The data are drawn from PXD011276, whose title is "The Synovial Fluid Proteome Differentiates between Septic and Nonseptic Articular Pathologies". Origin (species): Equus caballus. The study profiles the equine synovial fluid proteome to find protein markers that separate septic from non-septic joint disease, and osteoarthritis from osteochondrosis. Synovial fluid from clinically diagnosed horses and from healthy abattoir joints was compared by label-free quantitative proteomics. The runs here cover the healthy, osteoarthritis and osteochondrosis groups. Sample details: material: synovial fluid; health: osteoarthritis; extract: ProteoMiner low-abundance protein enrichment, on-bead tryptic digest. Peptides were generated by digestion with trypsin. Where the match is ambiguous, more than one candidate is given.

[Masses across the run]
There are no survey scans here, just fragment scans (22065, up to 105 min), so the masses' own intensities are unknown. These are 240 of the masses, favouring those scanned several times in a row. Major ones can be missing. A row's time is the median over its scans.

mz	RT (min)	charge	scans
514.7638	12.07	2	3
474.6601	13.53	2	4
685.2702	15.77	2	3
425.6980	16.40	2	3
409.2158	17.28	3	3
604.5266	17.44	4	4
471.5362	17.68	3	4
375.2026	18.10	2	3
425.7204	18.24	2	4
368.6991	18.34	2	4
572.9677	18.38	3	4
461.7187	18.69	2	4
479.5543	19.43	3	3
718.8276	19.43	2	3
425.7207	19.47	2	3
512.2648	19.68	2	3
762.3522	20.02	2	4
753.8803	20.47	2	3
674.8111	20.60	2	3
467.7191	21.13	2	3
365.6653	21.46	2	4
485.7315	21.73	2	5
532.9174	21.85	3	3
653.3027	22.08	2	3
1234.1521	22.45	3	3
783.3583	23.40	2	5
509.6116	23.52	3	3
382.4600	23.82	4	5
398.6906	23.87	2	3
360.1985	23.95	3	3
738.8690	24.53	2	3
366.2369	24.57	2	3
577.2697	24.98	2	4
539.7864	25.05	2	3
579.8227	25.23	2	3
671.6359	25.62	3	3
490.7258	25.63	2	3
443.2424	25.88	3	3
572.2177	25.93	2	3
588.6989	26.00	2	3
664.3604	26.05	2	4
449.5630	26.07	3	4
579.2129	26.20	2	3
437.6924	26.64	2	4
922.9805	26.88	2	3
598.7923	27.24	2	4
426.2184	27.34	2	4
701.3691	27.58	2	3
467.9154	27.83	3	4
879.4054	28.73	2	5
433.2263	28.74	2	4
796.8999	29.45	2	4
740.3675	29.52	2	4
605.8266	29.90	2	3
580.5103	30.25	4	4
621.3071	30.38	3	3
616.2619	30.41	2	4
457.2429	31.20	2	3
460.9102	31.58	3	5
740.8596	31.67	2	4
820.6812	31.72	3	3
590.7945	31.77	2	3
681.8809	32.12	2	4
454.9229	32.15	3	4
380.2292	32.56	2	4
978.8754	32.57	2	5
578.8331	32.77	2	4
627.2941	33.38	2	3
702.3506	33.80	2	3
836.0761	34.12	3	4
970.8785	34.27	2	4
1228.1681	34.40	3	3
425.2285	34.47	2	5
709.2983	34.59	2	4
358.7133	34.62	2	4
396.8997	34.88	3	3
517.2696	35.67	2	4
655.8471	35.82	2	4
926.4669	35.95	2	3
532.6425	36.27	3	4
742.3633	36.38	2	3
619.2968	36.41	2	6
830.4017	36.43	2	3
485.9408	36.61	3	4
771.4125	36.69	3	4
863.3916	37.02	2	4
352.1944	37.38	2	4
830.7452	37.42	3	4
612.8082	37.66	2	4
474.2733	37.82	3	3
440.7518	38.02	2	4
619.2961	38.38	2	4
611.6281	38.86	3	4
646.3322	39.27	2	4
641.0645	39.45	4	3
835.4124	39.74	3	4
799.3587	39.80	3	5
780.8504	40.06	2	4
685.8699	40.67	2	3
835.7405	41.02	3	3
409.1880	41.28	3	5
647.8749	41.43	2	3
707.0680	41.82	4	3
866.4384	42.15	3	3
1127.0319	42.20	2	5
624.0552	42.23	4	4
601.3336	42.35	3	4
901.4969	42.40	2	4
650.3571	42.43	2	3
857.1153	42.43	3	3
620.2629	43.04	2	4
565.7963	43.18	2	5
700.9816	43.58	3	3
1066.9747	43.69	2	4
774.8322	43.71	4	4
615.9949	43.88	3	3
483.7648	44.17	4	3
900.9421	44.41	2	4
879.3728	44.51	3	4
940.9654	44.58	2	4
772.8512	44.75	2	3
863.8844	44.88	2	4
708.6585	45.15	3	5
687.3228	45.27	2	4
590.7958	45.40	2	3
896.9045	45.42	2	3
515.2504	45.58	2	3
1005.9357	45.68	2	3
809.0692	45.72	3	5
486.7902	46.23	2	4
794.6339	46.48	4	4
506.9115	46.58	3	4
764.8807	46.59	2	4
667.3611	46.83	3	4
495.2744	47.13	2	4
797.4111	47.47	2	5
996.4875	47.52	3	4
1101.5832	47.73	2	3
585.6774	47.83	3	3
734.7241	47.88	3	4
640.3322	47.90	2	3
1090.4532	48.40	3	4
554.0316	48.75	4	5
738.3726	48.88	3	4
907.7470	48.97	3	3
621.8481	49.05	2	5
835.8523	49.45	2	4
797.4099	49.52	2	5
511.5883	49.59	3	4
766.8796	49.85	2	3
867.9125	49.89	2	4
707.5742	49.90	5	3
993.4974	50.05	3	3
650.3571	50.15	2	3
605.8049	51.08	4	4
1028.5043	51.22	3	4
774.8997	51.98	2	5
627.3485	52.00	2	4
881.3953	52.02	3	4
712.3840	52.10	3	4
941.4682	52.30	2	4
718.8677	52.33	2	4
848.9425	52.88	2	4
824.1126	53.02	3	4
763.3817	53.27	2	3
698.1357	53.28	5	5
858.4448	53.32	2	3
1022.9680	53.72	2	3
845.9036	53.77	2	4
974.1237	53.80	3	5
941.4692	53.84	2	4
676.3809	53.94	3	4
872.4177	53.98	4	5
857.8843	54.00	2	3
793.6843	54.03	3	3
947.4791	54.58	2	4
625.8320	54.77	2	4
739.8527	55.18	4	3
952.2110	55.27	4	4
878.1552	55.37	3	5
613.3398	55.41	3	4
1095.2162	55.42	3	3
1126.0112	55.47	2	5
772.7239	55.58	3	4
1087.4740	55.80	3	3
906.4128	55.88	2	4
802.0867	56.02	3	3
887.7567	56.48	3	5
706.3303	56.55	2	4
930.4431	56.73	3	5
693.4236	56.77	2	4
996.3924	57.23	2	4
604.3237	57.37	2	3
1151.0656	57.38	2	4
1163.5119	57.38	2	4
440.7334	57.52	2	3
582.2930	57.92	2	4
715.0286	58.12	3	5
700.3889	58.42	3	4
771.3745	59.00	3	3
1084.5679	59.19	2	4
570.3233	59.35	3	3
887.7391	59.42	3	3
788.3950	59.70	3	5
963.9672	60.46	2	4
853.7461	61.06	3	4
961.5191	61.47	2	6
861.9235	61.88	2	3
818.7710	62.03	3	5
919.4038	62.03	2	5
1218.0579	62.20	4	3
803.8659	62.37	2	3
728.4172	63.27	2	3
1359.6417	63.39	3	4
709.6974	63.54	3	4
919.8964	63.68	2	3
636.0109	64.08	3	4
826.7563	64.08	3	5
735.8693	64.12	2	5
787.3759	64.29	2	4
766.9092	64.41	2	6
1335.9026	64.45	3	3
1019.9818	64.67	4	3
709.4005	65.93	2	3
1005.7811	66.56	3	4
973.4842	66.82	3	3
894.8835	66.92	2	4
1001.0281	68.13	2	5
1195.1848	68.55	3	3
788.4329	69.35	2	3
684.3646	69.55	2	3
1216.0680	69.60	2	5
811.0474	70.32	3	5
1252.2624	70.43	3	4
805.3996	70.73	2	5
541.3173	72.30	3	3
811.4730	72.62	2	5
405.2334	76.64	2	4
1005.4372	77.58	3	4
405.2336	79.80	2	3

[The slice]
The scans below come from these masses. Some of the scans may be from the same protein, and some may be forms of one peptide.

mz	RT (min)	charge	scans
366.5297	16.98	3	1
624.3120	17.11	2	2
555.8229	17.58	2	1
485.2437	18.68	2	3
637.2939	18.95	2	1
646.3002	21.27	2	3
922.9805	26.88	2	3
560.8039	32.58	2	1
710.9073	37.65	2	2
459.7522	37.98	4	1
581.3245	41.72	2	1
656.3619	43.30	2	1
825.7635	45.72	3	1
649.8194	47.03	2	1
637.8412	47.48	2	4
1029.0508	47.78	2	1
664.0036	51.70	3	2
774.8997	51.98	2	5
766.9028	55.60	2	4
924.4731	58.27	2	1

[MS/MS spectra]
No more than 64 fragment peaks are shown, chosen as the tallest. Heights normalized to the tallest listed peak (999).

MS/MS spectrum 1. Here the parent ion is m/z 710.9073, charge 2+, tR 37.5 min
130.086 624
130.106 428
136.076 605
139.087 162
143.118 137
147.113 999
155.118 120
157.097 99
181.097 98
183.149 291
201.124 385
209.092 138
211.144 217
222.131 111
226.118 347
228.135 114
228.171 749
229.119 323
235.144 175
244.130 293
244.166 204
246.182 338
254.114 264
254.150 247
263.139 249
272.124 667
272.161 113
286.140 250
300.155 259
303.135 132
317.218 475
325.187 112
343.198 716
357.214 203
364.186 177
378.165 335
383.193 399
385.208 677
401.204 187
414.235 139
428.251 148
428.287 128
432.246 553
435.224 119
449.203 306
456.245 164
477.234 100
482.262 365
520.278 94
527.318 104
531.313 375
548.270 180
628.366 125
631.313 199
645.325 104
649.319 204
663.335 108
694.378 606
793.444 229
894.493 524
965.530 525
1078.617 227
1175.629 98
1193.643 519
First choice: VKDLATVYVDAVK
Probability correct: 99%
Other contenders: none found
Protein: Apolipoprotein A-I (APOA1, A0A9L0RR06)
Peak annotations:
y1-NH3	130.086
immonium Y	136.076
y1	147.113
int. TV	201.124
b2-NH3	211.144
b2	228.171
int. DL	229.119
int. VY-CO	235.144
int. KD	244.130
y2	246.182
int. ATV-H2O	254.150
int. VY	263.139
int. ATV	272.161
int. VDA	286.140
int. DLA	300.155
y3	317.218
b3-H2O	325.187
b3	343.198
int. KDL	357.214
int. TVY	364.186
int. YVD	378.165
int. VDAV	385.208
int. DLAT	401.204
y4-H2O	414.235
int. KDLA	428.251
y4	432.246
int. ATVY	435.224
int. YVDA	449.203
int. VYVD	477.234
b5	527.318
y5	531.313
b6	628.366
y6	694.378
y7	793.444
y8	894.493
y9	965.530
y10	1078.617
b11	1175.629
y11	1193.643

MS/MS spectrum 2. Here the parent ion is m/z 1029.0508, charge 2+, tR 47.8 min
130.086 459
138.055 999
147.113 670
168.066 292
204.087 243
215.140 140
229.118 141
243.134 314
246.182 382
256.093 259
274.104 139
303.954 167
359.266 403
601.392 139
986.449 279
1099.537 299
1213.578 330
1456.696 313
First choice: [+57.0215]-DTEGLRQELNKDLELVK
Probability correct: 75%
Other contenders: other [25%]
Protein: Apolipoprotein A-I (APOA1, A0A9L0RR06), if the peptide is right
Peak annotations:
y1-NH3	130.086
y1	147.113
int. EL-CO	215.140
int. DL	229.118
int. EL	243.134
y2	246.182
b2-H2O	256.093
b2	274.104
y3	359.266
y5	601.392
b8	986.449
b9	1099.537
b10	1213.578
b12	1456.696

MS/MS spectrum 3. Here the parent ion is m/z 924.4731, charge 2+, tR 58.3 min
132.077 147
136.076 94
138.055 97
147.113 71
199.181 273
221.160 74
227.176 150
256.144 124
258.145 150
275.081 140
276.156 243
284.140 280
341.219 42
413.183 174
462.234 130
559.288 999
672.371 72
First choice: ILNC[+57.0215]NADVYLIPWEK
Probability correct: 99%
Other contenders: none found
Protein: Thiol proteinase inhibitor (KNG1, A0A5F5PUE2)
Peak annotations:
immonium Y	136.076
y1	147.113
a2	199.181
b2	227.176
int. PW-CO	256.144
y2-H2O	258.145
int. NC[+57.0215]	275.081
y2	276.156
int. PW	284.140
b3	341.219
int. PWE	413.183
y3	462.234
y4	559.288
y5	672.371

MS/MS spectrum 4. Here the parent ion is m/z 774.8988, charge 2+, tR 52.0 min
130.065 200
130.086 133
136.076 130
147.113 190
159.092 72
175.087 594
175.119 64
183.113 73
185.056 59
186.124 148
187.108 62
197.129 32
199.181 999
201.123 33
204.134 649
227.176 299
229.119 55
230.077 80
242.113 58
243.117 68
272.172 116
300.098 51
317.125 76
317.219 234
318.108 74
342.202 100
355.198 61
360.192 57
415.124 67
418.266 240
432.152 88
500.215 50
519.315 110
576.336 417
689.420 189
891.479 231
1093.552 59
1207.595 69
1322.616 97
First choice: LLDNW[+15.9949]DSLGTTLGK
Probability correct: 90%
Other contenders: none found
Protein: Apolipoprotein A-I (APOA1, A0A9L0RR06)
Peak annotations:
y1-NH3	130.086
y1	147.113
immonium W	159.092
int. SL-H2O	183.113
y2-H2O	186.124
y2-NH3	187.108
a2	199.181
int. SL	201.123
y2	204.134
b2	227.176
int. LD	229.119
int. DN	230.077
int. NW[+15.9949]	317.125
y3	317.219
int. W[+15.9949]D	318.108
b3	342.202
y4	418.266
int. DNW[+15.9949]	432.152
y5	519.315
y6	576.336
y7	689.420
y9	891.479
y10	1093.552
y11	1207.595
y12	1322.616

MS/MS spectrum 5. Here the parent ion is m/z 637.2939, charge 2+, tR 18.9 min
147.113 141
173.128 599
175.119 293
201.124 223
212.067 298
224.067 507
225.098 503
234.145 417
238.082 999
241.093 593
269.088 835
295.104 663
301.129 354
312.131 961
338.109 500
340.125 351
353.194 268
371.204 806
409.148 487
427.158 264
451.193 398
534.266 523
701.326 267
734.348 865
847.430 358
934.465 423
First choice: D[-18.0106]GGGASLAEYHSK
Probability correct: 85%
Other contenders: other [15%]
Protein: Apolipoprotein A-I (APOA1, A0A9L0RR06)
Peak annotations:
y1	147.113
int. SL-CO	173.128
int. SL	201.124
b3	212.067
int. HS	225.098
y2	234.145
a4	241.093
b4	269.088
int. YH	301.129
a5	312.131
b5	340.125
y3-H2O	353.194
y3	371.204
b6-H2O	409.148
b6	427.158
y4	534.266
y6	734.348
y7	847.430
y8	934.465

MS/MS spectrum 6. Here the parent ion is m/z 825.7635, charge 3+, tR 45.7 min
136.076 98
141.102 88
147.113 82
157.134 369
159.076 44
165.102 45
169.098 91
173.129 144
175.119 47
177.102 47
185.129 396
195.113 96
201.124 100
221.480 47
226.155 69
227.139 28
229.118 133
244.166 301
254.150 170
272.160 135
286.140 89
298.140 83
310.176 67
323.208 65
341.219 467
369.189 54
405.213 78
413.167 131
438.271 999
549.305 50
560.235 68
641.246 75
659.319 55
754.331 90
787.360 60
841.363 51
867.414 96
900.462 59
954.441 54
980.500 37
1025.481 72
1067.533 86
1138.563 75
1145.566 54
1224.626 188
First choice: IASLTQNC[+57.0215]HIIPAEDFVQPPPK
Probability correct: 90%
Other contenders: none found
Protein: Thiol proteinase inhibitor (KNG1, A0A5F5PUE2)
Peak annotations:
int. PA-CO	141.102
y1	147.113
a2	157.134
int. AS	159.076
int. PA	169.098
int. SL-CO	173.129
b2	185.129
int. PP	195.113
int. SL	201.124
y2-H2O	226.155
y2-NH3	227.139
y2	244.166
b3-H2O	254.150
b3	272.160
int. PAE	298.140
y3-H2O	323.208
y3	341.219
int. PAED	413.167
y4	438.271
y5-NH3	549.305
int. PAEDF	560.235
b9	1025.481
b10	1138.563
y11	1224.626

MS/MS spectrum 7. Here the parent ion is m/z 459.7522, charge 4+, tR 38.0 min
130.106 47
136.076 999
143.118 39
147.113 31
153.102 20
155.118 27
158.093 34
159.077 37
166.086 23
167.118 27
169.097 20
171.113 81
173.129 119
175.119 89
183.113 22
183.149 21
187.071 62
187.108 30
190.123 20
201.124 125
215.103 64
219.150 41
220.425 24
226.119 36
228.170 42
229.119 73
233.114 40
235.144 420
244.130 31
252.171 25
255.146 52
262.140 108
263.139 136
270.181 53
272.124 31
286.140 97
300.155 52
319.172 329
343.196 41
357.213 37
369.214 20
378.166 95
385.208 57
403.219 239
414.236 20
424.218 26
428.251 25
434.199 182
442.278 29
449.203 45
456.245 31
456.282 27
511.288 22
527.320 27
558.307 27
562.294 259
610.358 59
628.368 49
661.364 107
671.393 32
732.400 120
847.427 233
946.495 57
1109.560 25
Relative to scan 1, this peptide measures about 415.18 Da heavier. Shared peaks include scan 1's b2, b3, b5 and b6. Moved by the same mass: scan 1's y1 to 562.294 (y5 here), y2 to 661.364 (y6 here), y3 to 732.400 (y7 here), y4 to 847.427 (y8 here), y5 to 946.495 (y9 here).
First choice: VKDLATVYVDAVKDSGR
Probability correct: 99%
Other contenders: none found
Protein: Apolipoprotein A-I (APOA1, A0A9L0RR06)
Peak annotations:
immonium Y	136.076
int. AV-CO	143.118
y1-NH3	158.093
int. DA-CO	159.077
int. AV	171.113
int. TV-CO	173.129
y1	175.119
int. TV-H2O	183.113
int. DA	187.071
int. VD-CO	187.108
int. TV	201.124
int. VD	215.103
b2	228.170
int. DL	229.119
int. VY-CO	235.144
int. KD	244.130
int. VY	263.139
int. VDA	286.140
int. DLA	300.155
y3	319.172
b3	343.196
int. KDL	357.213
int. YVD	378.166
int. VDAV	385.208
int. DAVK	414.236
y8 2+	424.218
int. KDLA	428.251
y4	434.199
int. YVDA	449.203
b4	456.282
b5	527.320
y5	562.294
b6-H2O	610.358
b6	628.368
y6	661.364
y7	732.400
y8	847.427
y9	946.495
y10	1109.560

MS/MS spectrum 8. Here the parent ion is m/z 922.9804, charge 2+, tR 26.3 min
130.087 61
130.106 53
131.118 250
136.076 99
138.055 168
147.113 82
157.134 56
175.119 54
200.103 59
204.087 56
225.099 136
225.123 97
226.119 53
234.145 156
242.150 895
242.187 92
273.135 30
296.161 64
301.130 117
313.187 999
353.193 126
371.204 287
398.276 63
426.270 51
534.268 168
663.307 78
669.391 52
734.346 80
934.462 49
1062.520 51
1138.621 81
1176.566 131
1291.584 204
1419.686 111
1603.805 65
Against scan 5, this peptide measures about 571.37 Da heavier. The peaks in common include that scan's y1, y2, y3, y4, y6 and y8.
First choice: LQALKDGGGASLAEYHSK
Probability correct: 99%
Other contenders: none found
Protein: Apolipoprotein A-I (APOA1, A0A9L0RR06)
Peak annotations:
y1-NH3	130.087
immonium Y	136.076
y1	147.113
int. QA	200.103
int. HS	225.099
b2-NH3	225.123
y2	234.145
b2	242.150
int. LK	242.187
int. YH-CO	273.135
b3-NH3	296.161
int. YH	301.130
b3	313.187
y3-H2O	353.193
y3	371.204
a4	398.276
b4	426.270
y4	534.268
y5	663.307
b6	669.391
y6	734.346
y8	934.462
y10	1062.520
y12	1176.566
y13	1291.584
y14	1419.686
y16	1603.805

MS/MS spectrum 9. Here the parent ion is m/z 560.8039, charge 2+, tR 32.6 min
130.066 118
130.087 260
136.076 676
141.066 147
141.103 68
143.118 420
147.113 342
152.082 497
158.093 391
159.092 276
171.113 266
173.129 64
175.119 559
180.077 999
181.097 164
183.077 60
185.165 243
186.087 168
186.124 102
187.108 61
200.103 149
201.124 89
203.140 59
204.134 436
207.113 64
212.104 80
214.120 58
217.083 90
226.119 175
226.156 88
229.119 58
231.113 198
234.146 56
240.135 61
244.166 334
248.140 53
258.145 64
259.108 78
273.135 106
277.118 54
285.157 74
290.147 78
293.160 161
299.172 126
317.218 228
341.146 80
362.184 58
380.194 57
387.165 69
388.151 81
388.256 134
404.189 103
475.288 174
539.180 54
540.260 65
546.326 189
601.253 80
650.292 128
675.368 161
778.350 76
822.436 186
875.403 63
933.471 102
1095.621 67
First choice: VAQFEASALGK
Probability correct: 99%
Other contenders: none found
Protein: Apolipoprotein A-I (APOA1, A0A9L0RR06)
Peak annotations:
y1-NH3	130.087
a2	143.118
y1	147.113
b2	171.113
y2-H2O	186.124
y2-NH3	187.108
y2	204.134
b3	299.172
y3	317.218
y4	388.256
y5	475.288
y6	546.326
y7	675.368
y8	822.436
y9-NH3	933.471

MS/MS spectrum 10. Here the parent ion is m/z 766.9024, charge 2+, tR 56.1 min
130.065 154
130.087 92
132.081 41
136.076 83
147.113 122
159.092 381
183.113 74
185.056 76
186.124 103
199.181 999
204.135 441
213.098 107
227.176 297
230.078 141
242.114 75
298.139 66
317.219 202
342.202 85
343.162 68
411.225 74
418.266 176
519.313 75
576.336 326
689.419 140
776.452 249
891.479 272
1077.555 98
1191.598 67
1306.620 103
Compared with scan 4, this peptide measures about 15.99 Da lighter. Shared peaks include that scan's y1, y2, y3, y4, y5, y6, y7 and y9. Shifted by that mass: that scan's y10 to 1077.555, y11 to 1191.598, y12 to 1306.620.
First choice: LLDNWDSLGTTLGK
Probability correct: 99%
Other contenders: none found
Protein: Apolipoprotein A-I (APOA1, A0A9L0RR06)
Peak annotations:
y1-NH3	130.087
y1	147.113
immonium W	159.092
y2-H2O	186.124
a2	199.181
y2	204.135
b2	227.176
int. DN	230.078
y3	317.219
b3	342.202
int. LDN	343.162
y4	418.266
y5	519.313
y6	576.336
y7	689.419
y8	776.452
y9	891.479
y10	1077.555
y11	1191.598
y12	1306.620

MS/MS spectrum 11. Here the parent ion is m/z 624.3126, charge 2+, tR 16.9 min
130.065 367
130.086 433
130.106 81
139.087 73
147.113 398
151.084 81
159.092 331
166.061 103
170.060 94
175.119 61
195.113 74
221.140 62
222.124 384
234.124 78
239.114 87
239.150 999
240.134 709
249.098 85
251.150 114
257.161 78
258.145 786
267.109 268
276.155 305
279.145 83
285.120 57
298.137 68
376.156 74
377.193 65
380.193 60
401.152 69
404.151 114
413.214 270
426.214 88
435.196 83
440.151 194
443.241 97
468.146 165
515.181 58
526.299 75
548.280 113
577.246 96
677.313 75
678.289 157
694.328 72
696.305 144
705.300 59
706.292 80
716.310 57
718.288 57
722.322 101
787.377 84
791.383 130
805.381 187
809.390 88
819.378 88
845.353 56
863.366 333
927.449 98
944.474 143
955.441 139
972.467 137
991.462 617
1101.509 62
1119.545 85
First choice: QKWQELHEK and a sodium ion in place of a proton (+21.982 Da), position not fixed by the fragments
Probability correct: 90%
Other contenders: none found
Protein: Apolipoprotein A-I (APOA1, A0A9L0RR06)
Peak annotations:
y1-NH3	130.086
y1	147.113
immonium W	159.092
int. HE-CO	239.114
b2-H2O	239.150
b2-NH3	240.134
int. HE-H2O	249.098
int. LH	251.150
b2	257.161
y2-H2O	258.145
int. HE	267.109
y2	276.155
int. LHE	380.193
y3	413.214
b3-NH3	426.214
b3	443.241
y4	526.299
a5	694.328
b5-NH3	705.300
b5	722.322
y6-H2O	787.377
y6	805.381
a7	944.474
b7-NH3	955.441
b7	972.467
y7	991.462
b8	1101.509

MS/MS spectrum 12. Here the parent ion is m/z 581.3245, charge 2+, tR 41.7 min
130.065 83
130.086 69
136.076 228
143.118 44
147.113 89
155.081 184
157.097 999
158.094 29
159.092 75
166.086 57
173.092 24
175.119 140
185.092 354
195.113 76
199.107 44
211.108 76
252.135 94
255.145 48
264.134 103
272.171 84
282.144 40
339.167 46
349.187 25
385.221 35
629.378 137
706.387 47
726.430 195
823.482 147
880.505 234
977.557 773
First choice: SPPGPPPLFPR
Probability correct: 99%
Other contenders: none found
Protein: Fetuin B (FETUB, F6RRV1)
Peak annotations:
int. PG	155.081
a2	157.097
y1-NH3	158.094
y1	175.119
b2	185.092
int. PP	195.113
int. PPG	252.135
y2-NH3	255.145
b3-H2O	264.134
y2	272.171
b3	282.144
b4	339.167
int. PPGP	349.187
y5	629.378
y6	726.430
y7	823.482
y8	880.505
y9	977.557

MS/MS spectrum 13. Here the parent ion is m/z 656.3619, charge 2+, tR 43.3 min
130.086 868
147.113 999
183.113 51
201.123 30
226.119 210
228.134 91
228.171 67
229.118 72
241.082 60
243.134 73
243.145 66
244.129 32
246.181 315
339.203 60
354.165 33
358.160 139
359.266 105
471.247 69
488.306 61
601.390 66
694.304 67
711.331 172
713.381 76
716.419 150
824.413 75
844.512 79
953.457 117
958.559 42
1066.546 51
First choice: [-17.0265]-QELNKDLELVK
Probability correct: 99%
Other contenders: none found
Protein: Apolipoprotein A-I (APOA1, A0A9L0RR06)
Peak annotations:
y1-NH3	130.086
y1	147.113
int. DL-CO	201.123
int. LN	228.134
y2-H2O	228.171
int. DL	229.118
b2	241.082
int. EL	243.134
int. NK	243.145
int. KD	244.129
y2	246.181
b3	354.165
int. DLE	358.160
y3	359.266
int. DLEL	471.247
y4	488.306
y5	601.390
b6-NH3	694.304
b6	711.331
y6	716.419
b7	824.413
y7	844.512
b8	953.457
y8	958.559
b9	1066.546

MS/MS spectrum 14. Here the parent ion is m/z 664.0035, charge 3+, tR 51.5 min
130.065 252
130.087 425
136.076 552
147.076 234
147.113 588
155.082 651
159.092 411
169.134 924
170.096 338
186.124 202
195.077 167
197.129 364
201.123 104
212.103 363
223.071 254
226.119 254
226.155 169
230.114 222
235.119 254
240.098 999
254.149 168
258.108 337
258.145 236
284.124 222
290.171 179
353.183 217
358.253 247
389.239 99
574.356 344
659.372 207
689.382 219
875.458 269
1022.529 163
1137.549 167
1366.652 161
First choice: EQLGPVTQDFWDK[+57.0215]LEK
Probability correct: 75%
Other contenders: other [25%]
Protein: Apolipoprotein A-I (APOA1, A0A9L0RR06), if the peptide is right
Peak annotations:
y1-NH3	130.087
y1	147.113
int. GP	155.082
immonium W	159.092
int. PV-CO	169.134
int. PV	197.129
int. VT	201.123
a2	230.114
b2-H2O	240.098
int. GPV	254.149
b2	258.108
y2-H2O	258.145
b3-H2O	353.183
y3	389.239
y4	574.356
y5	689.382
y6	875.458
y7	1022.529
y8	1137.549
y10	1366.652

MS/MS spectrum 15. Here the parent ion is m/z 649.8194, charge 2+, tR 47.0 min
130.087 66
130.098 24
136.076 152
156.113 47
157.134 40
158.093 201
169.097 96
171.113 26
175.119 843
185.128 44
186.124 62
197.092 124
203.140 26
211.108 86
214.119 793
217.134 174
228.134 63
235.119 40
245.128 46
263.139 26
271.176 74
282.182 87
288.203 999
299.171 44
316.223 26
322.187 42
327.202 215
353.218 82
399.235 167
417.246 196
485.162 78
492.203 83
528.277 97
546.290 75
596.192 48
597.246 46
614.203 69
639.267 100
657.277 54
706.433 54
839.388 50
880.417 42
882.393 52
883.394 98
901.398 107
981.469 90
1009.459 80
First choice: VNLAPFSEELR plus an aluminium ion in place of three protons (+23.958 Da), site not determined
Probability correct: 90%
Other contenders: none found
Protein: Apolipoprotein A-I (APOA1, A0A9L0RR06)
Peak annotations:
int. LA-CO	157.134
y1-NH3	158.093
int. AP	169.097
y1	175.119
int. LA	185.128
a2	186.124
b2-NH3	197.092
b2	214.119
int. PF-CO	217.134
int. NL	228.134
int. PF	245.128
y2-NH3	271.176
int. LAP	282.182
y2	288.203
int. NLA	299.171
b3	327.202
y3-H2O	399.235
y3	417.246
int. PFSE[+23.9581]	485.162
int. PFSE[+23.9581]E	614.203
y5-H2O	639.267
y5	657.277
b8	882.393
y7-H2O	883.394
y7	901.398

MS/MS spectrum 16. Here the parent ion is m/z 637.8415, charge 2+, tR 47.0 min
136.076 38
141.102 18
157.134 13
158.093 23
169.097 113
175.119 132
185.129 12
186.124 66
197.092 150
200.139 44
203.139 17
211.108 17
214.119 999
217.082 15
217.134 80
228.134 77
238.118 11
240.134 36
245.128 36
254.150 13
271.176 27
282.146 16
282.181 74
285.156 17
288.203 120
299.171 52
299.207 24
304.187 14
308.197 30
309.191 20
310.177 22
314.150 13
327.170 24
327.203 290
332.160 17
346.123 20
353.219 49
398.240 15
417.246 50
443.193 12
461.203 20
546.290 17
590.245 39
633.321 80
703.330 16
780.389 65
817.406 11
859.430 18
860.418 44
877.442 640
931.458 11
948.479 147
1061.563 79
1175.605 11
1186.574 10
Relative to scan 15, the neutral mass is about 23.96 Da lighter. Recurring here: that scan's b2, b3, y1, y2 and y3. Shifted by that mass: that scan's y5 to 633.321, y7 to 877.442.
First choice: VNLAPFSEELR
Probability correct: 99%
Other contenders: none found
Protein: Apolipoprotein A-I (APOA1, A0A9L0RR06)
Peak annotations:
int. AP-CO	141.102
int. LA-CO	157.134
y1-NH3	158.093
int. AP	169.097
y1	175.119
int. LA	185.129
a2	186.124
b2-NH3	197.092
int. NL-CO	200.139
b2	214.119
int. SE	217.082
int. PF-CO	217.134
int. NL	228.134
int. PF	245.128
y2-NH3	271.176
int. LAP	282.181
y2	288.203
int. NLA	299.171
a3	299.207
b3-H2O	309.191
b3-NH3	310.177
int. PFS-H2O	314.150
b3	327.203
int. PFS	332.160
int. SEE	346.123
b4	398.240
y3	417.246
int. PFSE	461.203
y4	546.290
int. PFSEE	590.245
y5	633.321
int. PFSEEL	703.330
y6	780.389
y7-H2O	859.430
y7-NH3	860.418
y7	877.442
y8-NH3	931.458
y8	948.479
y9	1061.563
y10	1175.605

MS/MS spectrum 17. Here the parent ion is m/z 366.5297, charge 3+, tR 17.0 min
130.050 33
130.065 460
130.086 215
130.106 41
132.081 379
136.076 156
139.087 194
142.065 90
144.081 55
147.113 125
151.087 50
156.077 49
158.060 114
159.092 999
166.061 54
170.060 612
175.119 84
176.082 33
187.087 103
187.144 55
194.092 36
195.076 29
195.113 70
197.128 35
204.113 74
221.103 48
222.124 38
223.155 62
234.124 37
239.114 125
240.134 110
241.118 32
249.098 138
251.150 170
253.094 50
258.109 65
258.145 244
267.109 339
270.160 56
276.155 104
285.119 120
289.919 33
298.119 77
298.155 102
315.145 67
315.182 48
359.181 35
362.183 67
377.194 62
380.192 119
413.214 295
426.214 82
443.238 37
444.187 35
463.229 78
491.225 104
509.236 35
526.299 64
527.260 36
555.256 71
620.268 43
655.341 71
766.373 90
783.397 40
Compared with scan 11, the neutral mass is about 150.04 Da lighter. Shared peaks include scan 11's y1, y2, y3 and y4. Shifted by that mass: scan 11's y6 to 655.341 (y5 here).
First choice: KWQELHEK
Probability correct: 95%
Other contenders: none found
Protein: Apolipoprotein A-I (APOA1, A0A9L0RR06)
Peak annotations:
y1-NH3	130.086
y1	147.113
immonium W	159.092
b3 2+	222.124
y2-H2O	258.145
y2	276.155
b2-NH3	298.155
b2	315.182
int. ELH-H2O	362.183
int. ELH	380.192
y3	413.214
b3-NH3	426.214
b3	443.238
int. WQE	444.187
int. ELHE	509.236
y4	526.299
b4-NH3	555.256
y5	655.341
y6-NH3	766.373
y6	783.397

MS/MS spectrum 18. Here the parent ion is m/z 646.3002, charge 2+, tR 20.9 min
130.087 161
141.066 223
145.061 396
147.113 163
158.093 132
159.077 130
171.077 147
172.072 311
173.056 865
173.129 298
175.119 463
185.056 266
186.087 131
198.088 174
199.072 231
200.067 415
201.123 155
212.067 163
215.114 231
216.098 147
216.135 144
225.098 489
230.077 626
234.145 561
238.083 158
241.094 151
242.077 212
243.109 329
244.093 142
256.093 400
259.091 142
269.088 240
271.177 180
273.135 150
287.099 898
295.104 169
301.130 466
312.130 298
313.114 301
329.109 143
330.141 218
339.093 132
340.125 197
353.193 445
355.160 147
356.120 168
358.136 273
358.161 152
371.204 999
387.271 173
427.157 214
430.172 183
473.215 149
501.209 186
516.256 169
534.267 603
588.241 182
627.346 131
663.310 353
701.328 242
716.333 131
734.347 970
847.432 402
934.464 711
Against scan 5, this peptide measures about 18.01 Da heavier. Shared peaks include that scan's y1, y2, y3, y4, y6, y7 and y8. Shifted by that mass: that scan's b3 to 230.077, b4 to 287.099, b5 to 358.136.
First choice: DGGGASLAEYHSK
Probability correct: 99%
Other contenders: none found
Protein: Apolipoprotein A-I (APOA1, A0A9L0RR06)
Peak annotations:
y1-NH3	130.087
int. AS-H2O	141.066
a2	145.061
y1	147.113
int. AS	159.077
int. GGG	172.072
b2	173.056
int. SL-CO	173.129
int. GGA	186.087
int. GAS-H2O	198.088
int. SL	201.123
b3-H2O	212.067
int. GAS	216.098
y2-H2O	216.135
int. HS	225.098
b3	230.077
y2	234.145
int. GGGA	243.109
b4-H2O	269.088
int. YH-CO	273.135
b4	287.099
int. YH	301.130
a5	330.141
b5-H2O	340.125
y3-H2O	353.193
b5	358.136
y3	371.204
b6-H2O	427.157
int. EYH	430.172
int. AEYH	501.209
y4-H2O	516.256
y4	534.267
y5	663.310
y6-H2O	716.333
y6	734.347
y7	847.432
y8	934.464

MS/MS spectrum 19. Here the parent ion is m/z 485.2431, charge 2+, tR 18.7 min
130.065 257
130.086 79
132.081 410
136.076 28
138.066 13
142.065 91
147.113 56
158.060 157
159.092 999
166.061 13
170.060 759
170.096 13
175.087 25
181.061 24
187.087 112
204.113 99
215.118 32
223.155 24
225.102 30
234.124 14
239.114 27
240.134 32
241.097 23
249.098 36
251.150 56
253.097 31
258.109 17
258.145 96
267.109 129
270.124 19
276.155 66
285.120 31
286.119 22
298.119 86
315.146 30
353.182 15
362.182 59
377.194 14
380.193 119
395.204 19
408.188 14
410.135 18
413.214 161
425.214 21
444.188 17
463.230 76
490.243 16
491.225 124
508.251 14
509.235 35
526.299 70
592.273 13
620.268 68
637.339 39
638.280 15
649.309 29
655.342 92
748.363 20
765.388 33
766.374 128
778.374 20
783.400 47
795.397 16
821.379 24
Compared with scan 17, the neutral mass is about 128.10 Da lighter. Recurring here: scan 17's y1, y2, y3, y4, y5 and y6. Moved by the same mass: scan 17's b3 to 315.146 (b2 here).
First choice: WQELHEK
Probability correct: 99%
Other contenders: none found
Protein: Apolipoprotein A-I (APOA1, A0A9L0RR06)
Peak annotations:
y1-NH3	130.086
y1	147.113
immonium W	159.092
y2-H2O	258.145
y2	276.155
b2-NH3	298.119
b2	315.146
int. ELH-H2O	362.182
int. ELH	380.193
y3-H2O	395.204
y3	413.214
b3	444.188
int. QELH	508.251
int. ELHE	509.235
y4	526.299
y5	655.342
y6-H2O	765.388
y6-NH3	766.374
y6	783.400

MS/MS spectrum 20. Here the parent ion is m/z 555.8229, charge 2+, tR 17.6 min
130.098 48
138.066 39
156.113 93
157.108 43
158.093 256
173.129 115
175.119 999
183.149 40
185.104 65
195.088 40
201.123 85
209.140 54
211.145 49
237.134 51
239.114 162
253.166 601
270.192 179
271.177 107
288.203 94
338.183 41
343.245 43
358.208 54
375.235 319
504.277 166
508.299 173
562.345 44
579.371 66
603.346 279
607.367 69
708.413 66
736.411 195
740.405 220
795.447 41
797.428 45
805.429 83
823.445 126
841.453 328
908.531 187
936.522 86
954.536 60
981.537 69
First choice: LRTHVESLR
Probability correct: 99%
Other contenders: none found
Protein: Apolipoprotein A-I (APOA1, A0A9L0RR06)
Peak annotations:
y1-H2O	157.108
y1-NH3	158.093
int. SL-CO	173.129
y1	175.119
int. SL	201.123
int. HV-CO	209.140
int. HV	237.134
int. TH	239.114
b2-NH3	253.166
b2	270.192
y2-NH3	271.177
y2	288.203
int. THV	338.183
a3	343.245
y3-NH3	358.208
y3	375.235
y4	504.277
b4	508.299
a5	579.371
y5	603.346
b5	607.367
a6	708.413
b6	736.411
y6	740.405
a7	795.447
b7-H2O	805.429
b7	823.445
y7	841.453
a8	908.531
b8	936.522

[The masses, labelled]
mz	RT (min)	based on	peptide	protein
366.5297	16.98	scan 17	KWQELHEK	APOA1
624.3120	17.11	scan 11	QKWQELHEK plus a sodium ion in place of a proton (+21.982 Da), site not determined	APOA1
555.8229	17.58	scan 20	LRTHVESLR	APOA1
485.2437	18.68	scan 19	WQELHEK	APOA1
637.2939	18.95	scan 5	D[-18.0106]GGGASLAEYHSK	APOA1
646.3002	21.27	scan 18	DGGGASLAEYHSK	APOA1
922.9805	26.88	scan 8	LQALKDGGGASLAEYHSK	APOA1
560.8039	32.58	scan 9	VAQFEASALGK	APOA1
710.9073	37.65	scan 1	VKDLATVYVDAVK	APOA1
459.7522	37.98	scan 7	VKDLATVYVDAVKDSGR	APOA1
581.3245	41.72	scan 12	SPPGPPPLFPR	FETUB
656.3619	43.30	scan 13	[-17.0265]-QELNKDLELVK	APOA1
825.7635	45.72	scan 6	IASLTQNC[+57.0215]HIIPAEDFVQPPPK	KNG1
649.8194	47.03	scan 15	VNLAPFSEELR + an aluminium ion in place of three protons (+23.958 Da) (site open)	APOA1
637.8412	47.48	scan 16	VNLAPFSEELR	APOA1
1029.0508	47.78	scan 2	[+57.0215]-DTEGLRQELNKDLELVK (uncertain)	APOA1, if the peptide is right
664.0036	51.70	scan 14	EQLGPVTQDFWDK[+57.0215]LEK (uncertain)	APOA1, if the peptide is right
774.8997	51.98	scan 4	LLDNW[+15.9949]DSLGTTLGK	APOA1
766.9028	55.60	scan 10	LLDNWDSLGTTLGK	APOA1
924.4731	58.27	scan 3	ILNC[+57.0215]NADVYLIPWEK	KNG1

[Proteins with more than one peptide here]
- Scans 1, 4, 5, 7, 8, 9, 10, 11, 13, 15, 16, 17, 18, 19 and 20: 12 peptides of Apolipoprotein A-I (APOA1, A0A9L0RR06). These scans cover residues 34-50, 53-63, 69-82, 107-117, 140-148, 160-179 and 186-203 of its 251 residues. Scans 2 and 14 may belong here too.
- Scans 3 and 6: 2 peptides of Thiol proteinase inhibitor (KNG1, A0A5F5PUE2). These scans cover residues 243-264 and 350-364 of its 653 residues.